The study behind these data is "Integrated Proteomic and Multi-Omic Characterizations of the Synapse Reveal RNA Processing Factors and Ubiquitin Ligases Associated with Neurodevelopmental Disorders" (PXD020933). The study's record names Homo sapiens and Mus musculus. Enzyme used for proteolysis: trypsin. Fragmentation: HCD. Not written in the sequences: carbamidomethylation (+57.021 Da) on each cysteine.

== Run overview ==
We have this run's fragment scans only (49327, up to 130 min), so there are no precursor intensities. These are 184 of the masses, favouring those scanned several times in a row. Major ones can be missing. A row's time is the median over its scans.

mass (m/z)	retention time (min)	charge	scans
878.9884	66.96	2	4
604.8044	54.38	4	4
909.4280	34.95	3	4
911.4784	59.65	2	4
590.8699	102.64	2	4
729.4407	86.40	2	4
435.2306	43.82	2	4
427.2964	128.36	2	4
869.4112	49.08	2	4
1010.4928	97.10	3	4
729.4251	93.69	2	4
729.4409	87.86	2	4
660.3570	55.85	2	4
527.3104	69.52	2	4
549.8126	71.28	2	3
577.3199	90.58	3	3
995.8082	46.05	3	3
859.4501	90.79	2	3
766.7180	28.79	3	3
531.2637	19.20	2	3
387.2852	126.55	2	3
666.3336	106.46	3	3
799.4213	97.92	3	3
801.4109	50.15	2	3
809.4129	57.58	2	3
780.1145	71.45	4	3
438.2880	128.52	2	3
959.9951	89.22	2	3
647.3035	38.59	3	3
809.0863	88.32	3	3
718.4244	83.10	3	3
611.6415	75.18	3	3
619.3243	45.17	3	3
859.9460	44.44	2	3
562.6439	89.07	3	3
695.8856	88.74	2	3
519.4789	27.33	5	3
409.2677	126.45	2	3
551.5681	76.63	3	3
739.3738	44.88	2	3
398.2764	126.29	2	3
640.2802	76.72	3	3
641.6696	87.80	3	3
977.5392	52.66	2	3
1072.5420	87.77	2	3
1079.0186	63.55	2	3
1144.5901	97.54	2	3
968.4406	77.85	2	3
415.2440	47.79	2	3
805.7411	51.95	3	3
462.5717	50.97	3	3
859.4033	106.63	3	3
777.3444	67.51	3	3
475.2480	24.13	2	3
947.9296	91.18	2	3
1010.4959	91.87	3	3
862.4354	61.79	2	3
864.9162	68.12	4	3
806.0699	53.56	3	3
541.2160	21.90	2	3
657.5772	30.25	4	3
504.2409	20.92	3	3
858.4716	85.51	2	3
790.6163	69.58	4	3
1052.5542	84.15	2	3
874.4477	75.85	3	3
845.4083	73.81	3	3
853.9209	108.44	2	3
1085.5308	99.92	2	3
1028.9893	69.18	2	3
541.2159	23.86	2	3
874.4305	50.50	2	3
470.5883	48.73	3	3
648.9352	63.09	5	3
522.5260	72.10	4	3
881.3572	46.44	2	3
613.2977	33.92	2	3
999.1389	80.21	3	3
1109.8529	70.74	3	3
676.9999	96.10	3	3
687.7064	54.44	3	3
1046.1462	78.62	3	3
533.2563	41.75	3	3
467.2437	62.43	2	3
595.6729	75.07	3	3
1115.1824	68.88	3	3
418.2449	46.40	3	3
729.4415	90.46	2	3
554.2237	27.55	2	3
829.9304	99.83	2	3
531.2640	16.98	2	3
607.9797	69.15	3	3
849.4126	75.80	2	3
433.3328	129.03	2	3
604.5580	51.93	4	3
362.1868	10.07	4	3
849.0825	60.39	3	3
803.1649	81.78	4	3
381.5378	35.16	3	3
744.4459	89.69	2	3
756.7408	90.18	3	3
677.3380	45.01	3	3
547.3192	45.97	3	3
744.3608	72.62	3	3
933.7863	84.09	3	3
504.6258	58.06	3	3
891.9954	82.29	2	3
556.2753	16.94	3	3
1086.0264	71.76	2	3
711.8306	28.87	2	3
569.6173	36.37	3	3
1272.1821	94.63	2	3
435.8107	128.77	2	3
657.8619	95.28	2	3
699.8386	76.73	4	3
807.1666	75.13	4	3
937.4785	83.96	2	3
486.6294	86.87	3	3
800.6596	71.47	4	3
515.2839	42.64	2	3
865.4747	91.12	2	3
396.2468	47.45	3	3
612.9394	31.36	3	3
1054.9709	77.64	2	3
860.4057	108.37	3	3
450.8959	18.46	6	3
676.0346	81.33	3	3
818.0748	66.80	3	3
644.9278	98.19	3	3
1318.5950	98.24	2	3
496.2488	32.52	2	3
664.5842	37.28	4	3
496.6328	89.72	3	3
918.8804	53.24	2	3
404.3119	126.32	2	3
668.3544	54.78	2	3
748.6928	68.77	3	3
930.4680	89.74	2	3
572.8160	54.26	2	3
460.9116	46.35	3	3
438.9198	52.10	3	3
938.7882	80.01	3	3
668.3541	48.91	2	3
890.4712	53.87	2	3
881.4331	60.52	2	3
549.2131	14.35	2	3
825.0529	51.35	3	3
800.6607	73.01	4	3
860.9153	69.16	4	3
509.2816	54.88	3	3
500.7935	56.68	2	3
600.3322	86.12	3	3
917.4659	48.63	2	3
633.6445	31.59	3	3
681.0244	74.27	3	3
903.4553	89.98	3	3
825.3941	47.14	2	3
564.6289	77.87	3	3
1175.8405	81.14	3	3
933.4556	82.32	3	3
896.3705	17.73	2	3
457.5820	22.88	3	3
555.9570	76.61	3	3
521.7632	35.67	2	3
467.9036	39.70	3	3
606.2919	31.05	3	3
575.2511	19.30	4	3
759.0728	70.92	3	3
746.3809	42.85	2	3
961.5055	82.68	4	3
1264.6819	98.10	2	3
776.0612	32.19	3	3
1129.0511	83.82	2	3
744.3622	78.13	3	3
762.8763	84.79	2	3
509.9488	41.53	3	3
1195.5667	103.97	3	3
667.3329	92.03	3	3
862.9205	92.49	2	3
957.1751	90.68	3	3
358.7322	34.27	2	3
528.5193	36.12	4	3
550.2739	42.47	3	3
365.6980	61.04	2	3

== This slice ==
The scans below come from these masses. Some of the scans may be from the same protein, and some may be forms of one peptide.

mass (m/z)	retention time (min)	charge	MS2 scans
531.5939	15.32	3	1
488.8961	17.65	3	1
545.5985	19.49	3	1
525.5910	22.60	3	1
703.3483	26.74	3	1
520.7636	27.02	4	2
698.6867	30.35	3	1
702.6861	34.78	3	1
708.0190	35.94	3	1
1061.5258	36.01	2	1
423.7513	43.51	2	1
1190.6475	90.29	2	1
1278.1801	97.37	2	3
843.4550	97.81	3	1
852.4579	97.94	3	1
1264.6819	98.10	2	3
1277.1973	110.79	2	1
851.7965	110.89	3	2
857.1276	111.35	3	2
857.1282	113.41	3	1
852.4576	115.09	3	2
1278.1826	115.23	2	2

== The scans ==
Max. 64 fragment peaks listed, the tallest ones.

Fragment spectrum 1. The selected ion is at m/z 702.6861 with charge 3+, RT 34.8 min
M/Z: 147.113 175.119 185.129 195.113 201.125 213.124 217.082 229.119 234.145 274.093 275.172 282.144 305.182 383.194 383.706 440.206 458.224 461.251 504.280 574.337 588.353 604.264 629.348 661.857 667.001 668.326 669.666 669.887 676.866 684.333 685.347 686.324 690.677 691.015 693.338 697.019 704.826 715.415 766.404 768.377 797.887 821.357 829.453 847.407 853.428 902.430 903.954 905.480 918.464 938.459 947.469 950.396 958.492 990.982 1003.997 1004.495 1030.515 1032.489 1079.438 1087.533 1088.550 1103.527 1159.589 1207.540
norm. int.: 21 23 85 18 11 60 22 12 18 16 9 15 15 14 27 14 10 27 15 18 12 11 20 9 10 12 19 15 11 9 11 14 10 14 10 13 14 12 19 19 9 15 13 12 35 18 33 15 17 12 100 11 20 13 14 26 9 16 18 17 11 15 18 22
Peaks accounted for: y1 (147.113); y2 (234.145); y3 (305.182); y7 (821.357); y8 (950.396); y9 (1079.438); y10 (1207.540); y10 2+ (604.264); y13 2+ (768.377); y15 2+ (853.428); y16 2+ (903.954); y17 2+ (947.469); y18 2+ (990.982); b2 (213.124); b5 (458.224); y17-H2O 2+ (938.459); b2-H2O (195.113); b3-H2O (282.144); b4-H2O (383.194); a2 (185.129); int. LS (201.125)
Best match: [Delta:H(2)C(2)]-VSSTGLSLKKEEEEEEASK
Certainty: high, 85%
Competing matches: something else, very low, 15%

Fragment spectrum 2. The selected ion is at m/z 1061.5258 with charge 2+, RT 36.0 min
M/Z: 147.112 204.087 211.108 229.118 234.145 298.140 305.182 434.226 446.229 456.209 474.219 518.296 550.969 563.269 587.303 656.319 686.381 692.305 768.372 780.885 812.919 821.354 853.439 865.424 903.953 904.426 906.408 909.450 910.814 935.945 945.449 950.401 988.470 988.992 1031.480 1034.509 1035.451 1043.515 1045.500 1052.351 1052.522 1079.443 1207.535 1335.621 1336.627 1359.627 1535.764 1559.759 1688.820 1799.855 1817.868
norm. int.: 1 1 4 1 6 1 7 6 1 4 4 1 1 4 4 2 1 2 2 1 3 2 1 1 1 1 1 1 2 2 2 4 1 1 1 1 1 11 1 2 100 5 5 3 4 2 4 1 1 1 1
Relative to scan 1, this peptide measures about 16.00 Da heavier. Shared peaks include scan 1's y3, y7, y8, y9, y10, y13 2+, y15 2+ and y16 2+. Shifted by that mass: scan 1's b2 to 229.118, b5 to 474.219.
Peaks accounted for: y1 (147.112); y2 (234.145); y3 (305.182); y4 (434.226); y5 (563.269); y6 (692.305); y7 (821.354); y8 (950.401); y9 (1079.443); y10 (1207.535); y11 (1335.621); y13 (1535.764); y13 2+ (768.372); y15 2+ (853.439); y16 2+ (903.953); b2 (229.118); b5 (474.219); b6 (587.303); b15 (1688.820); b16 (1817.868); b18 2+ (988.470); b2-H2O (211.108); b3-H2O (298.140); b5-H2O (456.209); b7-H2O (656.319); b16-H2O (1799.855); b17-H2O 2+ (935.945); parent-H2O 2+ (1052.522); y11 13C (1336.627)
Best match: [Acetyl]-VSSTGLSLKKEEEEEEASK
Certainty: high, 90%

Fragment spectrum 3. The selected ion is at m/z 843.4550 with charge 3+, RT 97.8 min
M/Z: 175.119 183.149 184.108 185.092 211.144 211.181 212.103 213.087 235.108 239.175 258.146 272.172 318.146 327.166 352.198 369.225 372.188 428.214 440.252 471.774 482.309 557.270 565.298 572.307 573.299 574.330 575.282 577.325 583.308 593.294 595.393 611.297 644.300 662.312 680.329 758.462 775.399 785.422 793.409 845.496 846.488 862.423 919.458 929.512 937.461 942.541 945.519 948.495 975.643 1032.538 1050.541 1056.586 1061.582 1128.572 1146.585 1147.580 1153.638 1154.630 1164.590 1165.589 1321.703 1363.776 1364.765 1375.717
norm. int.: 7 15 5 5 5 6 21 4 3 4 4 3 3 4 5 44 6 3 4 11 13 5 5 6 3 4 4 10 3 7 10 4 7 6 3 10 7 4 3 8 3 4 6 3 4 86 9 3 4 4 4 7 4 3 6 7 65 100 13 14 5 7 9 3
Peaks accounted for: y1 (175.119); y2 (272.172); y3 (369.225); y4 (482.309); y5 (595.393); y6 (758.462); y7 (845.496); y8 (942.541); y8 2+ (471.774); y9 (1056.586); y10 (1153.638); y10 2+ (577.325); y12 (1363.776); b2 (235.108); b6 (593.294); b7 (680.329); b8 (793.409); b10 (937.461); b11 (1050.541); b12 (1164.590); y3-NH3 (352.198); b3-H2O (318.146); b6-H2O (575.282); b7-H2O (662.312); b8-H2O (775.399); b10-H2O (919.458); b11-H2O (1032.538); b12-H2O (1146.585); a6 (565.298); int. PL-CO (183.149); int. NP-CO (184.108); int. PS (185.092); int. PL (211.144); int. NP (212.103); int. SGL (258.146); int. SGLN (372.188); b12-H2O 13C (1147.580); b12 13C (1165.589)
Best match: FSTSGLSISGLNPLPNPSYLLPPR picked at isotope +1
Certainty: low, 50%
Competing matches: FSTSGLSISGLN[Deamidated]PLPNPSYLLPPR, very low, 30%; something else, very low, 20%

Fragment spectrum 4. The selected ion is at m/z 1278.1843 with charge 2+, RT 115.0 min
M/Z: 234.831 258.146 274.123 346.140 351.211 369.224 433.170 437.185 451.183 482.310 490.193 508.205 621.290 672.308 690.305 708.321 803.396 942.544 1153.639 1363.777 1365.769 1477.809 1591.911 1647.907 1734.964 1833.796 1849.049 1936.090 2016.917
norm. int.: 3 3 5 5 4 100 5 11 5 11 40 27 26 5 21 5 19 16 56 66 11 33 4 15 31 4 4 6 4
Peaks accounted for: y3 (369.224); y4 (482.310); y8 (942.544); y10 (1153.639); y12 (1363.777); y13 (1477.809); y16 (1734.964); b4 (451.183); b5 (508.205); b6 (621.290); b7 (708.321); b3-H2O (346.140); b4-H2O (433.170); b5-H2O (490.193); b7-H2O (690.305); b8-H2O (803.396); int. SGL (258.146)
Best match: [Formyl]-FSTSGLSISGLNPLPNPSYLLPPR
Certainty: high, 85%
Competing matches: something else, very low, 15%

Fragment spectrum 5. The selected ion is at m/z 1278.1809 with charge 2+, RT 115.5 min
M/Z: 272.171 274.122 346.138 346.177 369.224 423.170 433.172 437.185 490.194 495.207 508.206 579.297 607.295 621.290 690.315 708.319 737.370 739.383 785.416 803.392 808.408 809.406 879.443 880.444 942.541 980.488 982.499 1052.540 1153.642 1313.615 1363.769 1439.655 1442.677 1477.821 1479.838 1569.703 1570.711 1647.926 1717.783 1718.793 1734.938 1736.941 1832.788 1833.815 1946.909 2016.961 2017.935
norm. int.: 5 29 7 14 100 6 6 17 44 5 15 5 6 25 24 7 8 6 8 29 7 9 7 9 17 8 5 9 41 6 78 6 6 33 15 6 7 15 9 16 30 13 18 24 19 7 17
Peaks accounted for: y2 (272.171); y3 (369.224); y8 (942.541); y10 (1153.642); y12 (1363.769); y13 (1477.821); y15 (1647.926); y16 (1734.938); b5 (508.206); b6 (621.290); b7 (708.319); b3-H2O (346.138); b4-H2O (433.172); b5-H2O (490.194); b7-H2O (690.315); b8-H2O (803.392)
Best match: [Formyl]-FSTSGLSISGLNPLPNPSYLLPPR
Certainty: very low, 35%
Competing matches: something else, moderate, 65%

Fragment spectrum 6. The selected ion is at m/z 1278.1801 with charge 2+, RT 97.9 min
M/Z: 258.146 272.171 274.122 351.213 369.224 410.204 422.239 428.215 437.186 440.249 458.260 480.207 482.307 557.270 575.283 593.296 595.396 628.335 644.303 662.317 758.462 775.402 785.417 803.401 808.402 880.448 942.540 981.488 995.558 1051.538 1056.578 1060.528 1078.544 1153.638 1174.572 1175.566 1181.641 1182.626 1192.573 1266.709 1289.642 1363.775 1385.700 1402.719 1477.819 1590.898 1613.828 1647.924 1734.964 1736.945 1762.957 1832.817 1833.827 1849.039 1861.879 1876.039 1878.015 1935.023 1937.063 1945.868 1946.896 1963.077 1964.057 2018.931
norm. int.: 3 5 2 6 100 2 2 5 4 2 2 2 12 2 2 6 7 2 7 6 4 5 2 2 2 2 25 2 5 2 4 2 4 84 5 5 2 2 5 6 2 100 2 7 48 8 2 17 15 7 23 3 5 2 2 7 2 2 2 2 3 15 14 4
Same precursor as scan 4, but 17 min earlier. A modification may sit on another residue here, which would move the fragments between the two sites. Shared peaks include scan 4's y3, y4, y8, y10, y12 and y13.
Peaks accounted for: y2 (272.171); y3 (369.224); y4 (482.307); y5 (595.396); y6 (758.462); y8 (942.540); y9 (1056.578); y10 (1153.638); y11 (1266.709); y12 (1363.775); y13 (1477.819); y14 (1590.898); y15 (1647.924); y16 (1762.957); y17 (1876.039); y18 (1963.077); b5 (480.207); b6 (593.296); b11 (1078.544); b12 (1192.573); b13 (1289.642); b14 (1402.719); b16 (1613.828); y3-H2O (351.213); b6-H2O (575.283); b7-H2O (662.317); b8-H2O (775.402); b11-H2O (1060.528); b12-H2O (1174.572); b12-NH3 (1175.566); b14-NH3 (1385.700); int. SGL (258.146); int. NPLP (422.239)
Best match: FSTSGLSIS[Formyl]GLNPLPNPSYLLPPR
Certainty: high, 90%

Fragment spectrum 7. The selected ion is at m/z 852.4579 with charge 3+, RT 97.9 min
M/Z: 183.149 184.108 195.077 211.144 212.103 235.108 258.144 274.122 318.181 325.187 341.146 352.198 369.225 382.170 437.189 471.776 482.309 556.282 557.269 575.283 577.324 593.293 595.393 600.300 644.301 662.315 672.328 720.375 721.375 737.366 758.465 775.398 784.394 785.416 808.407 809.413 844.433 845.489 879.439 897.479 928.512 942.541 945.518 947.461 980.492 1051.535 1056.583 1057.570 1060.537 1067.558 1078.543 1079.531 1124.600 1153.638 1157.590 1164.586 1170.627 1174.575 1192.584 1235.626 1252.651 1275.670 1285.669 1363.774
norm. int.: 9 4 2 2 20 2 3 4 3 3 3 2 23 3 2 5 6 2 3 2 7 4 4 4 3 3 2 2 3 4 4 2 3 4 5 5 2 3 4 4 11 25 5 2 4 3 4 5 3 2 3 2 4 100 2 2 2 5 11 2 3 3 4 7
The same neutral mass as scan 4, at another charge, but 17 min earlier. A modification may sit on another residue here, which would move the fragments between the two sites. The peaks in common include scan 4's y3, y4, y8, y10 and y12.
Peaks accounted for: y3 (369.225); y4 (482.309); y5 (595.393); y7 (845.489); y8 (942.541); y8 2+ (471.776); y9 (1056.583); y10 (1153.638); y10 2+ (577.324); y12 (1363.774); b2 (235.108); b6 (593.293); b11 (1078.543); b12 (1192.584); y3-NH3 (352.198); b6-H2O (575.283); b7-H2O (662.315); b8-H2O (775.398); b11-H2O (1060.537); b12-H2O (1174.575); a12 (1164.586); int. PL-CO (183.149); int. NP-CO (184.108); int. PL (211.144); int. NP (212.103); int. SGL (258.144); int. LNP (325.187)
Best match: FSTSGLSIS[Formyl]GLNPLPNPSYLLPPR
Certainty: high, 85%
Competing matches: something else, very low, 15%

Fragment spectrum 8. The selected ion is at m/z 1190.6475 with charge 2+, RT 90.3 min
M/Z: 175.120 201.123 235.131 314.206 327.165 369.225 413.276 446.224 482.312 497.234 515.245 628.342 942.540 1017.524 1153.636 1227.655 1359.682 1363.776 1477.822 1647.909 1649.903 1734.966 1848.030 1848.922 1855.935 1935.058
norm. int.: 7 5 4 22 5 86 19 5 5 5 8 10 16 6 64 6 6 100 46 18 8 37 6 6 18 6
Relative to scan 6, the neutral mass is about 175.07 Da lighter. Shared peaks include scan 6's y3, y4, y8, y10, y12, y13 and y15. Shifted by that mass: scan 6's b12 to 1017.524 (b11 here), b14 to 1227.655 (b13 here).
Peaks accounted for: y1 (175.120); y3 (369.225); y4 (482.312); y8 (942.540); y10 (1153.636); y12 (1363.776); y13 (1477.822); y15 (1647.909); y16 (1734.966); y17 (1848.030); y18 (1935.058); b5 (446.224); b11 (1017.524); b13 (1227.655); b6-H2O (515.245); b7-H2O (628.342); int. LS (201.123); int. LSI (314.206)
Best match: STSGLSISGLNPLPNPSYLLPPR
Certainty: very high, 99%

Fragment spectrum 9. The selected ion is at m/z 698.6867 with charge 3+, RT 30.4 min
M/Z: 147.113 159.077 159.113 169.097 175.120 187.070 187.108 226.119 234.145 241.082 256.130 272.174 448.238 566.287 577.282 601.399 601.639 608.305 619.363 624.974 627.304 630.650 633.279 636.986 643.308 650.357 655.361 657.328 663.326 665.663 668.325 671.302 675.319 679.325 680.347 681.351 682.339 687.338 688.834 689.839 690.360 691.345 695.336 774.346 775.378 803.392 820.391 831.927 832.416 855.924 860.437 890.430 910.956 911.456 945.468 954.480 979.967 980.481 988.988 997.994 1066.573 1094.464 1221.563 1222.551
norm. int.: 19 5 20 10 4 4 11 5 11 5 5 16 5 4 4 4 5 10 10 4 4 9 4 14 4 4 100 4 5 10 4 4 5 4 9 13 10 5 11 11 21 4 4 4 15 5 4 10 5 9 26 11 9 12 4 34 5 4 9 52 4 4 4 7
Peaks accounted for: y1 (147.113); y2 (234.145); y4 (448.238); y5 (577.282); y10 (1221.563); y11 2+ (675.319); y13 2+ (775.378); y14 2+ (831.927); y15 2+ (860.437); y16 2+ (910.956); y17 2+ (954.480); y18 2+ (997.994); y18 3+ (665.663); b2 (187.108); y17-H2O 2+ (945.468); y18-H2O 2+ (988.988); b2-H2O (169.097); b3-H2O (256.130); a2 (159.113); y16 2+ 13C (911.456)
Best match: VSSTGLSLKKEEEEEE[Methyl]ASK
Certainty: moderate, 75%
Competing matches: VSSTGLSLKKEEEEE[Methyl]EASK, very low, 10%; something else, very low, 15%

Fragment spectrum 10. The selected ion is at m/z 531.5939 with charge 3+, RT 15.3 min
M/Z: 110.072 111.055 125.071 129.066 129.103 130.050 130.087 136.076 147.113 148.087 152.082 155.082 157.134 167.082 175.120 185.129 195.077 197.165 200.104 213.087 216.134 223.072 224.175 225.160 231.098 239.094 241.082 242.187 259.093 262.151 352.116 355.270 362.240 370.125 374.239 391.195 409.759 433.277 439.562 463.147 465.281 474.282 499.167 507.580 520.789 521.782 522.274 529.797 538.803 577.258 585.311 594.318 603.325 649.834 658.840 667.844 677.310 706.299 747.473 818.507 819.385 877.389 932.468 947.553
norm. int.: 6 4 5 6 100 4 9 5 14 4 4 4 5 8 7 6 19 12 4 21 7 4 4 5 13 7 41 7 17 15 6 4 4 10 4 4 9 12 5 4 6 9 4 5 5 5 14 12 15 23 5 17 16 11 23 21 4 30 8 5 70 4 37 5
Peaks accounted for: y1 (147.113); y3 (362.240); y4 (433.277); y7 (747.473); y7 2+ (374.239); y8 (818.507); y8 2+ (409.759); y9 (947.553); y9 2+ (474.282); y10 2+ (538.803); y11 2+ (603.325); y12 2+ (667.844); b2 (259.093); y1-H2O (129.103); y1-NH3 (130.087); y10-H2O 2+ (529.797); y11-H2O 2+ (594.318); y12-H2O 2+ (658.840); b2-H2O (241.082); b3-H2O (370.125); b4-H2O (499.167); a2 (231.098)
Best match: EEEEEEASKVASKK
Certainty: very high, 99%

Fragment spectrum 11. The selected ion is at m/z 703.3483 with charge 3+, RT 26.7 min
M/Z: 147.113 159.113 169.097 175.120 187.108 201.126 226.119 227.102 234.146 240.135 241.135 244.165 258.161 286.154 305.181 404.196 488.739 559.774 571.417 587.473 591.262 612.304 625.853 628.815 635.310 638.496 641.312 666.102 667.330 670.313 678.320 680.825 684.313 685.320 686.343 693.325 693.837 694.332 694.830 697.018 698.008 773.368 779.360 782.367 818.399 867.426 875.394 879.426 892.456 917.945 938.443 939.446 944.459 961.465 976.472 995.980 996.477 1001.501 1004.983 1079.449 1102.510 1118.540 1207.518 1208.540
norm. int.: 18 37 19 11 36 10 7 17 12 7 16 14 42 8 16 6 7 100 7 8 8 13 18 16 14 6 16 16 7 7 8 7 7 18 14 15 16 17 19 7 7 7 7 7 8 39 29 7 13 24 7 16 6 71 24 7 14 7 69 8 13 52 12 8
Against scan 1, this peptide measures about 1.99 Da heavier. Shared peaks include that scan's y1, y2, y3, y9 and y10.
Peaks accounted for: y1 (147.113); y2 (234.146); y3 (305.181); y9 (1079.449); y10 (1207.518); y13 2+ (782.367); y15 2+ (867.426); y16 2+ (917.945); y16 3+ (612.304); y17 2+ (961.465); y17 3+ (641.312); y18 2+ (1004.983); b2 (187.108); y13-H2O 2+ (773.368); y18-H2O 2+ (995.980); y18-NH3 2+ (996.477); b2-H2O (169.097); a2 (159.113)
Best match: VSSTGLS[Formyl]LKKEEEEEEASK
Certainty: moderate, 65%
Competing matches: VSSTGLSLK[Formyl]KEEEEEEASK, very low, 20%; something else, very low, 15%

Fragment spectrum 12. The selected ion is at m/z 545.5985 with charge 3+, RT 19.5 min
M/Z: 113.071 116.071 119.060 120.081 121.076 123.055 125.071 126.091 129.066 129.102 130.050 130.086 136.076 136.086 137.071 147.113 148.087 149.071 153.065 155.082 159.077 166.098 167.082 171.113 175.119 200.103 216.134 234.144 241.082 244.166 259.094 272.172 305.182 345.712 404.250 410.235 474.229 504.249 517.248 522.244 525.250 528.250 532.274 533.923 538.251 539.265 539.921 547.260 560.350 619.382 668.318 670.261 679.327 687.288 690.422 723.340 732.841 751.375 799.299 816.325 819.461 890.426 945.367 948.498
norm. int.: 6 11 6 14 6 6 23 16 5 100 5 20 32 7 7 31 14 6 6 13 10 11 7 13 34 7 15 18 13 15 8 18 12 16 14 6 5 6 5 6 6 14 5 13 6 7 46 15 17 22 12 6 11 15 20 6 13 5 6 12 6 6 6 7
Peaks accounted for: y1 (147.113); y2 (234.144); y3 (305.182); y4 (404.250); y6 (619.382); y7 (690.422); y7 2+ (345.712); y8 (819.461); y8 2+ (410.235); y9 (948.498); y12 2+ (668.318); y13 2+ (732.841); b1 (171.113); b5 (687.288); b6 (816.325); b7 (945.367); y1-H2O (129.102); y1-NH3 (130.086); y2-H2O (216.134); b5-NH3 (670.261); b6-NH3 (799.299); parent-NH3 3+ (539.921)
Best match: [Acetyl]-KEEEEEEASKVASK
Certainty: high, 90%

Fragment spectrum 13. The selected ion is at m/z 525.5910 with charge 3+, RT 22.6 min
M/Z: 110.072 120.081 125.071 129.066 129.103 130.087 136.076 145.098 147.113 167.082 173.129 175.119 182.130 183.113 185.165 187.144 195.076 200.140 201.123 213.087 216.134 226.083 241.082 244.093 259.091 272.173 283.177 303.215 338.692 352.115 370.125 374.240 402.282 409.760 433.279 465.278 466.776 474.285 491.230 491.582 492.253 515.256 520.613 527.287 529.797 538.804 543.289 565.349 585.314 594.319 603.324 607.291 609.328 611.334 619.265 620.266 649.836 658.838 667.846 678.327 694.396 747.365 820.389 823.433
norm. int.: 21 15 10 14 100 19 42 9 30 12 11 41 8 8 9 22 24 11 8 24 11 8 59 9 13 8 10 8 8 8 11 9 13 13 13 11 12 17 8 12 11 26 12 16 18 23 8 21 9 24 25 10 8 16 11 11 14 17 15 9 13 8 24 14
Peaks accounted for: none made
Best match: unassigned

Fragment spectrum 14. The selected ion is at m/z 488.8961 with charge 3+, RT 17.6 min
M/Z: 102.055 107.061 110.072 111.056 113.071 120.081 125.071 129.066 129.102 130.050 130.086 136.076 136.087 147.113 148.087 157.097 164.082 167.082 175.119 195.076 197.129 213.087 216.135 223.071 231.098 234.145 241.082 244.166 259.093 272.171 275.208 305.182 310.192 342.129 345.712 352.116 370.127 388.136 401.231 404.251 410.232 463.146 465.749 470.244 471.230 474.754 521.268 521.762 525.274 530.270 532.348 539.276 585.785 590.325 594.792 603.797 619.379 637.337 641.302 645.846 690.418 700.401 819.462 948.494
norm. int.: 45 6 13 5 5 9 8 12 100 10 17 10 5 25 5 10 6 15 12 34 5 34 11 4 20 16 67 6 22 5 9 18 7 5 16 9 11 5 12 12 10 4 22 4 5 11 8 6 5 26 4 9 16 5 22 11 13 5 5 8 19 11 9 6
Relative to scan 10, this peptide measures about 128.09 Da lighter. The peaks in common include scan 10's b2 and y1. Moved by the same mass, divided by the ion's charge: scan 10's y3 to 234.145 (y2 here), y4 to 305.182 (y3 here), y7 to 619.379 (y6 here), y7 2+ to 310.192 (y6 2+ here), y8 to 690.418 (y7 here).
Peaks accounted for: y1 (147.113); y2 (234.145); y3 (305.182); y4 (404.251); y5 (532.348); y6 (619.379); y6 2+ (310.192); y7 (690.418); y7 2+ (345.712); y8 (819.462); y8 2+ (410.232); y9 (948.494); y9 2+ (474.754); y10 2+ (539.276); y11 2+ (603.797); b2 (259.093); b3 (388.136); y1-H2O (129.102); y1-NH3 (130.086); y2-H2O (216.135); y8-H2O 2+ (401.231); y9-H2O 2+ (465.749); y10-H2O 2+ (530.270); y11-H2O 2+ (594.792); b2-H2O (241.082); b3-H2O (370.127); a1 (102.055); a2 (231.098)
Best match: EEEEEEASKVASK
Certainty: very high, 99%

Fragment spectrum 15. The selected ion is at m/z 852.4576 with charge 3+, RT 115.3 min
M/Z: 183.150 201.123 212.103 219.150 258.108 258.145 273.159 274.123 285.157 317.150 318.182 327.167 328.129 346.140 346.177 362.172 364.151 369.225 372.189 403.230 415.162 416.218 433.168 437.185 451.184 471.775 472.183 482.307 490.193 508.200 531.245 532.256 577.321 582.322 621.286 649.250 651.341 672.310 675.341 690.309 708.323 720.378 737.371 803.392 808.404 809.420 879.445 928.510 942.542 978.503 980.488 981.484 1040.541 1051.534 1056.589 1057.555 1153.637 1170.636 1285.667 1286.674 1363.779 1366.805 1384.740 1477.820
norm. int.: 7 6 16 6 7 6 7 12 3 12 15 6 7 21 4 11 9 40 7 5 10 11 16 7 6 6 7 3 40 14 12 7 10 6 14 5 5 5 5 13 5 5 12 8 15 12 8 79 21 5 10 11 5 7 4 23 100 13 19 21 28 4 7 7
Same precursor as scan 7, but 17 min later. A modification may sit on another residue here, which would move the fragments between the two sites. Recurring here: that scan's y3, y4, y8, y8 2+, y9, y10, y10 2+ and y12.
Peaks accounted for: y3 (369.225); y4 (482.307); y8 (942.542); y8 2+ (471.775); y9 (1056.589); y10 (1153.637); y10 2+ (577.321); y12 (1363.779); y13 (1477.820); b3 (364.151); b4 (451.184); b5 (508.200); b6 (621.286); b7 (708.323); b3-H2O (346.140); b4-H2O (433.168); b5-H2O (490.193); b7-H2O (690.309); b8-H2O (803.392); int. LS (201.123); int. NP (212.103); int. SGL (258.145); int. GLN (285.157); int. SGLN (372.189)
Best match: [Formyl]-FSTSGLSISGLNPLPNPSYLLPPR
Certainty: moderate, 80%
Competing matches: FS[Formyl]TSGLSISGLNPLPNPSYLLPPR, very low, 5%; something else, very low, 15%

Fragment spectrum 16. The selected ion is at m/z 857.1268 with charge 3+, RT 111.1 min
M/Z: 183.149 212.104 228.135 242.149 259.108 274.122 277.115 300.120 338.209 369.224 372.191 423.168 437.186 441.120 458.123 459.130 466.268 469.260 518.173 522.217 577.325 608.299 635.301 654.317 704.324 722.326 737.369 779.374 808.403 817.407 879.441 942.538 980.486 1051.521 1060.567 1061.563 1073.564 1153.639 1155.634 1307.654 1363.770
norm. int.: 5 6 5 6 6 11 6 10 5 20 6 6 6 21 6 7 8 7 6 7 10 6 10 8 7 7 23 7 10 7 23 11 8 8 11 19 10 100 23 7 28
Peaks accounted for: y3 (369.224); y8 (942.538); y10 (1153.639); y10 2+ (577.325); y12 (1363.770); b2 (277.115); b5 (522.217); b6 (635.301); b7 (722.326); b2-H2O (259.108); b7-H2O (704.324); b8-H2O (817.407); int. NP (212.104); int. LN (228.135)
Best match: [Acetyl]-FSTSGLSISGLNPLPNPSYLLPPR
Certainty: very low, 35%
Competing matches: something else, moderate, 65%

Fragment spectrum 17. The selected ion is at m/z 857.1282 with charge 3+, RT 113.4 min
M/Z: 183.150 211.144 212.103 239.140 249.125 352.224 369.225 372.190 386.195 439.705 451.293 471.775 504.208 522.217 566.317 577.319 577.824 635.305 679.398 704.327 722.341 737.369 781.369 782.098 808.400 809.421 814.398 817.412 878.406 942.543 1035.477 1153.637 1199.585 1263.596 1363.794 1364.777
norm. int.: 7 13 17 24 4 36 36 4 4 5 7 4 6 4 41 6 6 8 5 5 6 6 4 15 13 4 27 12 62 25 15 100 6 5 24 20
Peaks accounted for: y3 (369.225); y8 (942.543); y8 2+ (471.775); y10 (1153.637); y10 2+ (577.319); b5 (522.217); b6 (635.305); b7 (722.341); b5-H2O (504.208); b7-H2O (704.327); b8-H2O (817.412); a2 (249.125); int. PL-CO (183.150); int. PL (211.144); int. NP (212.103); int. SGLN (372.190); y10 2+ 13C (577.824)
Best match: [Acetyl]-FSTSGLSISGLNPLPNPSYLLPPR
Certainty: very low, 35%
Competing matches: something else, moderate, 65%

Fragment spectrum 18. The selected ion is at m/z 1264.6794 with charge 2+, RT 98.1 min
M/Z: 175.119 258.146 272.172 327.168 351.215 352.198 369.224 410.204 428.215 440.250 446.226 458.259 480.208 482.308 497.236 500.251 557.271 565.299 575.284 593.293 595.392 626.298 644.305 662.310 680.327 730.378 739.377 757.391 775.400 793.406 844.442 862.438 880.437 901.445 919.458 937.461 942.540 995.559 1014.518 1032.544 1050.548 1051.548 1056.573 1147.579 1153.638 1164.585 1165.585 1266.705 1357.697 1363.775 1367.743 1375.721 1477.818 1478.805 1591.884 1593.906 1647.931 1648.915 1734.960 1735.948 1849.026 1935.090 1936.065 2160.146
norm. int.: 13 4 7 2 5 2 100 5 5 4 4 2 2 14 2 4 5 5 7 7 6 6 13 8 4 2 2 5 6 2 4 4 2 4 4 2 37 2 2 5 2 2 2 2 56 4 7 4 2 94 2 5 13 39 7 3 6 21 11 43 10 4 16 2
Against scan 6, this peptide measures about 27.00 Da lighter. Shared peaks include that scan's y3, y4, y5, y8, y9, y10, y11 and y12. Shifted by that mass: that scan's b12 to 1165.585, b14 to 1375.721, y16 to 1735.948, y17 to 1849.026, y18 to 1936.065.
Peaks accounted for: y1 (175.119); y2 (272.172); y3 (369.224); y4 (482.308); y5 (595.392); y8 (942.540); y9 (1056.573); y10 (1153.638); y11 (1266.705); y12 (1363.775); y13 (1478.805); y14 (1591.884); y15 (1648.915); y16 (1735.948); y17 (1849.026); y18 (1936.065); b5 (480.208); b6 (593.293); b7 (680.327); b8 (793.406); b9 (880.437); b10 (937.461); b11 (1050.548); b12 (1165.585); b14 (1375.721); b21 (2160.146); y3-H2O (351.215); y3-NH3 (352.198); b6-H2O (575.284); b7-H2O (662.310); b8-H2O (775.400); b9-H2O (862.438); b10-H2O (919.458); b11-H2O (1032.544); b14-H2O (1357.697); a6 (565.299); int. SGL (258.146); b11 13C (1051.548)
Best match: FSTSGLSISGLN[Deamidated]PLPNPSYLLPPR
Certainty: very high, 99%

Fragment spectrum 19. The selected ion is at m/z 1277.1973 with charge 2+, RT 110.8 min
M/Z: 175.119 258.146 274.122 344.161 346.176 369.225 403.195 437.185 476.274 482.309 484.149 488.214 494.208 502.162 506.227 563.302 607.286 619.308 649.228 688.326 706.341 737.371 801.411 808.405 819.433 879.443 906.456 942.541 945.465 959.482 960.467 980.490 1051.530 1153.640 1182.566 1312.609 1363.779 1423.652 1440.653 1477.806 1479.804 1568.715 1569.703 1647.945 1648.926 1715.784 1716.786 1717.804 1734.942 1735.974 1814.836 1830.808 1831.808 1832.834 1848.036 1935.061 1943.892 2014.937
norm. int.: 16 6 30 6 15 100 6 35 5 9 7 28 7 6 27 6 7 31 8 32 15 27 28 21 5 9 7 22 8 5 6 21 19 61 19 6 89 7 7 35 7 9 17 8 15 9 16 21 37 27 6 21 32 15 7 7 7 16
Compared with scan 6, this peptide measures about 1.97 Da lighter. The peaks in common include scan 6's y3, y4, y8, y10, y12 and y13.
Peaks accounted for: y1 (175.119); y3 (369.225); y4 (482.309); y8 (942.541); y10 (1153.640); y12 (1363.779); y13 (1477.806); y16 (1734.942); y17 (1848.036); y18 (1935.061); b5 (506.227); b6 (619.308); b7 (706.341); b8 (819.433); b9 (906.456); b3-H2O (344.161); b5-H2O (488.214); b7-H2O (688.326); b8-H2O (801.411); b10-H2O (945.465); b15-H2O (1479.804); int. SGL (258.146)
Best match: [Delta:H(2)C(2)]-FSTSGLSISGLNPLPNPSYLLPPR
Certainty: high, 85%
Competing matches: something else, very low, 15%

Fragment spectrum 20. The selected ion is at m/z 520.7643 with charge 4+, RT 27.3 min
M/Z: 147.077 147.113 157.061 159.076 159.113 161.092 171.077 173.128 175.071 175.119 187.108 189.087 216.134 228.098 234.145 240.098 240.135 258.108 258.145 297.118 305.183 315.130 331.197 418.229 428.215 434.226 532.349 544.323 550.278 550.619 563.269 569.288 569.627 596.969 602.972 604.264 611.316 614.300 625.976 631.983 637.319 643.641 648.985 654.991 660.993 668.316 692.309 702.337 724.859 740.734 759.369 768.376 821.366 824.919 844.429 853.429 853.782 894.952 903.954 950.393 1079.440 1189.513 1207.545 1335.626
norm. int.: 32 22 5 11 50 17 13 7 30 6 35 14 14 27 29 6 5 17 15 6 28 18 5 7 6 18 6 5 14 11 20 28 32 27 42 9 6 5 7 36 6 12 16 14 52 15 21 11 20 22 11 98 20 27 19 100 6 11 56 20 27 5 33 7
Compared with scan 1, this peptide measures about 26.01 Da lighter. The peaks in common include that scan's y2, y3, y8, y9, y10, y13 2+, y15 2+ and y16 2+.
Peaks accounted for: y1 (147.113); y2 (234.145); y3 (305.183); y4 (434.226); y5 (563.269); y6 (692.309); y8 (950.393); y9 (1079.440); y10 (1207.545); y11 (1335.626); y11 2+ (668.316); y12 2+ (724.859); y13 2+ (768.376); y14 2+ (824.919); y14 3+ (550.278); y15 2+ (853.429); y15 3+ (569.288); y16 2+ (903.954); y16 3+ (602.972); y17 3+ (631.983); y18 3+ (660.993); b2 (187.108); y2-H2O (216.134); y13-H2O 2+ (759.369); y15-H2O 2+ (844.429); y16-H2O 2+ (894.952); a2 (159.113); int. SS-CO (147.077); int. SS-H2O (157.061); int. TG (159.076); int. ST-CO (161.092); int. ST-H2O (171.077); int. SS (175.071); int. ST (189.087); int. KE-H2O (240.135); int. KE (258.145); y15 3+ 13C (569.627)
Best match: VSSTGLSLKKEEEEEEASK
Certainty: very high, 99%

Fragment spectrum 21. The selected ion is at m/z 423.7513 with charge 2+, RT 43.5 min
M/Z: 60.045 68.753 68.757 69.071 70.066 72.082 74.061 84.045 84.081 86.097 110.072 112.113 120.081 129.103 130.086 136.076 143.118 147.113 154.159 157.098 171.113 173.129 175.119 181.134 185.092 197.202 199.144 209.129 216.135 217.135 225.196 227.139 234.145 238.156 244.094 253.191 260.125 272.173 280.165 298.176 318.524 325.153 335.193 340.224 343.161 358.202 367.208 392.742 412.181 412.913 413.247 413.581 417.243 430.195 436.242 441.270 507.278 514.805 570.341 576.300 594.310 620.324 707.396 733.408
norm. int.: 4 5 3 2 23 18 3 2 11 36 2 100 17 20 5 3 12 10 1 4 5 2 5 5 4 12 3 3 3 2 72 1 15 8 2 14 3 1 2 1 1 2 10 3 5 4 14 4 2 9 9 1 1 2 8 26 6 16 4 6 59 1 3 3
Peaks accounted for: y1 (147.113); y2 (234.145); y3 (335.193); y4 (436.242); y5 (507.278); y6 (594.310); y7 (707.396); b2 (253.191); b3 (340.224); y1-H2O (129.103); y1-NH3 (130.086); y2-H2O (216.135); y6-H2O (576.300); a1 (112.113); a2 (225.196); int. SAT (260.125); imm(S) (60.045); imm(T) (74.061); imm(K-NH3) (84.081); imm(L/I) (86.097)
Best match: [Delta:H(2)C(2)]-ILSATTSK
Certainty: moderate, 80%
Competing matches: something else, very low, 20%

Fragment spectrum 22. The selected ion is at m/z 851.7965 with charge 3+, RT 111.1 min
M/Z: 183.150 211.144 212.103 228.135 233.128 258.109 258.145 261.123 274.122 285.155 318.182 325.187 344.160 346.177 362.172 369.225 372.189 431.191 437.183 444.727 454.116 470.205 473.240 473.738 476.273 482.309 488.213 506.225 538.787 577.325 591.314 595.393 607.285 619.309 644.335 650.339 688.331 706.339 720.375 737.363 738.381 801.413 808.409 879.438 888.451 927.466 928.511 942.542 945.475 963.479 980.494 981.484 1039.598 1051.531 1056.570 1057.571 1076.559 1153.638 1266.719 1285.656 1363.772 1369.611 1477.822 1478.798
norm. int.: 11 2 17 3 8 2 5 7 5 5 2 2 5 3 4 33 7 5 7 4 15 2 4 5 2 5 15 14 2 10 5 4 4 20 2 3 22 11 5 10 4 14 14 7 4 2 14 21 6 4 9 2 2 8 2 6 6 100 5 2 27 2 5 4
The same neutral mass as scan 19, in a different charge state and at about the same time. The peaks in common include that scan's b6, b7, y3, y4, y8, y10, y12 and y13.
Peaks accounted for: y3 (369.225); y4 (482.309); y5 (595.393); y8 (942.542); y10 (1153.638); y10 2+ (577.325); y11 (1266.719); y12 (1363.772); y13 (1477.822); b2 (261.123); b3 (362.172); b5 (506.225); b6 (619.309); b7 (706.339); b10 (963.479); b11 (1076.559); b3-H2O (344.160); b4-H2O (431.191); b5-H2O (488.213); b7-H2O (688.331); b8-H2O (801.413); b9-H2O (888.451); b10-H2O (945.475); a2 (233.128); a6 (591.314); int. PL-CO (183.150); int. PL (211.144); int. NP (212.103); int. LN (228.135); int. SGL (258.145); int. GLN (285.155); int. LNP (325.187); int. SGLN (372.189)
Best match: [Delta:H(2)C(2)]-FSTSGLSISGLNPLPNPSYLLPPR
Certainty: high, 85%
Competing matches: something else, very low, 15%

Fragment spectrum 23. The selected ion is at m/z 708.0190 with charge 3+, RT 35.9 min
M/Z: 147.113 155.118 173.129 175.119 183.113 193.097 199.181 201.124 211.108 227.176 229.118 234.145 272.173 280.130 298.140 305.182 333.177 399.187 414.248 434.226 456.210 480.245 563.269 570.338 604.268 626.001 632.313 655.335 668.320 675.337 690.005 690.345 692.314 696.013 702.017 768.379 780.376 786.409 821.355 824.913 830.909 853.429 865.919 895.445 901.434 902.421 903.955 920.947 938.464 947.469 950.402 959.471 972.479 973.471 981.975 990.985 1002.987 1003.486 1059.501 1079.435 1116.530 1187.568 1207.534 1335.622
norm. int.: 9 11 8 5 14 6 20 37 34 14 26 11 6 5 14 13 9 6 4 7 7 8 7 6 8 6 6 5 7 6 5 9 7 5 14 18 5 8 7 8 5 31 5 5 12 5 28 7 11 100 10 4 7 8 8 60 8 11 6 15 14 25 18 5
The same neutral mass as scan 2, at another charge and at about the same time. Recurring here: that scan's y7, y8, y9, y10, y11, y13 2+, y15 2+ and y16 2+.
Peaks accounted for: y1 (147.113); y2 (234.145); y3 (305.182); y4 (434.226); y5 (563.269); y6 (692.314); y7 (821.355); y8 (950.402); y9 (1079.435); y10 (1207.534); y10 2+ (604.268); y11 (1335.622); y11 2+ (668.320); y13 2+ (768.379); y14 2+ (824.913); y15 2+ (853.429); y16 2+ (903.955); y17 2+ (947.469); y18 2+ (990.985); b2 (229.118); y16-NH3 2+ (895.445); y17-H2O 2+ (938.464); y18-H2O 2+ (981.975); b2-H2O (211.108); b3-H2O (298.140); b4-H2O (399.187); b5-H2O (456.210); a2 (201.124); parent-H2O 3+ (702.017)
Best match: [Acetyl]-VSSTGLSLKKEEEEEEASK
Certainty: high, 85%
Competing matches: something else, very low, 15%

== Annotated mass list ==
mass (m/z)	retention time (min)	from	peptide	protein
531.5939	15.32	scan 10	EEEEEEASKVASKK	INA
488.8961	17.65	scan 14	EEEEEEASKVASK	INA
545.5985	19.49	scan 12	[Acetyl]-KEEEEEEASKVASK	INA
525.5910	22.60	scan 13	not assigned	-
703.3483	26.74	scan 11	VSSTGLS[Formyl]LKKEEEEEEASK (site uncertain)	INA
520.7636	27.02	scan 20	VSSTGLSLKKEEEEEEASK	INA
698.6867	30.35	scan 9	VSSTGLSLKKEEEEEE[Methyl]ASK (site uncertain)	INA
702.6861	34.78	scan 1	[Delta:H(2)C(2)]-VSSTGLSLKKEEEEEEASK	INA
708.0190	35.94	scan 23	[Acetyl]-VSSTGLSLKKEEEEEEASK	INA
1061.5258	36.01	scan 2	[Acetyl]-VSSTGLSLKKEEEEEEASK	INA
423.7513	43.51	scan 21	[Delta:H(2)C(2)]-ILSATTSK (uncertain)	INA, if the peptide is right
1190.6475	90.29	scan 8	STSGLSISGLNPLPNPSYLLPPR	INA
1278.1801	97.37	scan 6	FSTSGLSIS[Formyl]GLNPLPNPSYLLPPR	INA
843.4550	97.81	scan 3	FSTSGLSISGLNPLPNPSYLLPPR picked at isotope +1 (uncertain)	INA, if the peptide is right
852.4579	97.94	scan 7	FSTSGLSIS[Formyl]GLNPLPNPSYLLPPR	INA
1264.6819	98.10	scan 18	FSTSGLSISGLN[Deamidated]PLPNPSYLLPPR	INA
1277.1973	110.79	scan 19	[Delta:H(2)C(2)]-FSTSGLSISGLNPLPNPSYLLPPR	INA
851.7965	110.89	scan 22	[Delta:H(2)C(2)]-FSTSGLSISGLNPLPNPSYLLPPR	INA
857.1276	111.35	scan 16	[Acetyl]-FSTSGLSISGLNPLPNPSYLLPPR (only a guess)	INA, if the peptide is right
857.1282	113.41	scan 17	[Acetyl]-FSTSGLSISGLNPLPNPSYLLPPR (only a guess)	INA, if the peptide is right
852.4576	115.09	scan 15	[Formyl]-FSTSGLSISGLNPLPNPSYLLPPR (site uncertain)	INA
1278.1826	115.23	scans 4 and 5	[Formyl]-FSTSGLSISGLNPLPNPSYLLPPR	INA

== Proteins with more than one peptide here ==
- Scans 1, 2, 4, 6, 7, 8, 9, 10, 11, 12, 14, 15, 18, 19, 20, 22 and 23: 6 peptides of Alpha-internexin (INA, Q16352). These scans cover residues 407-430 and 439-462 of its 499 residues. Scans 3, 5, 16, 17 and 21 may belong here too.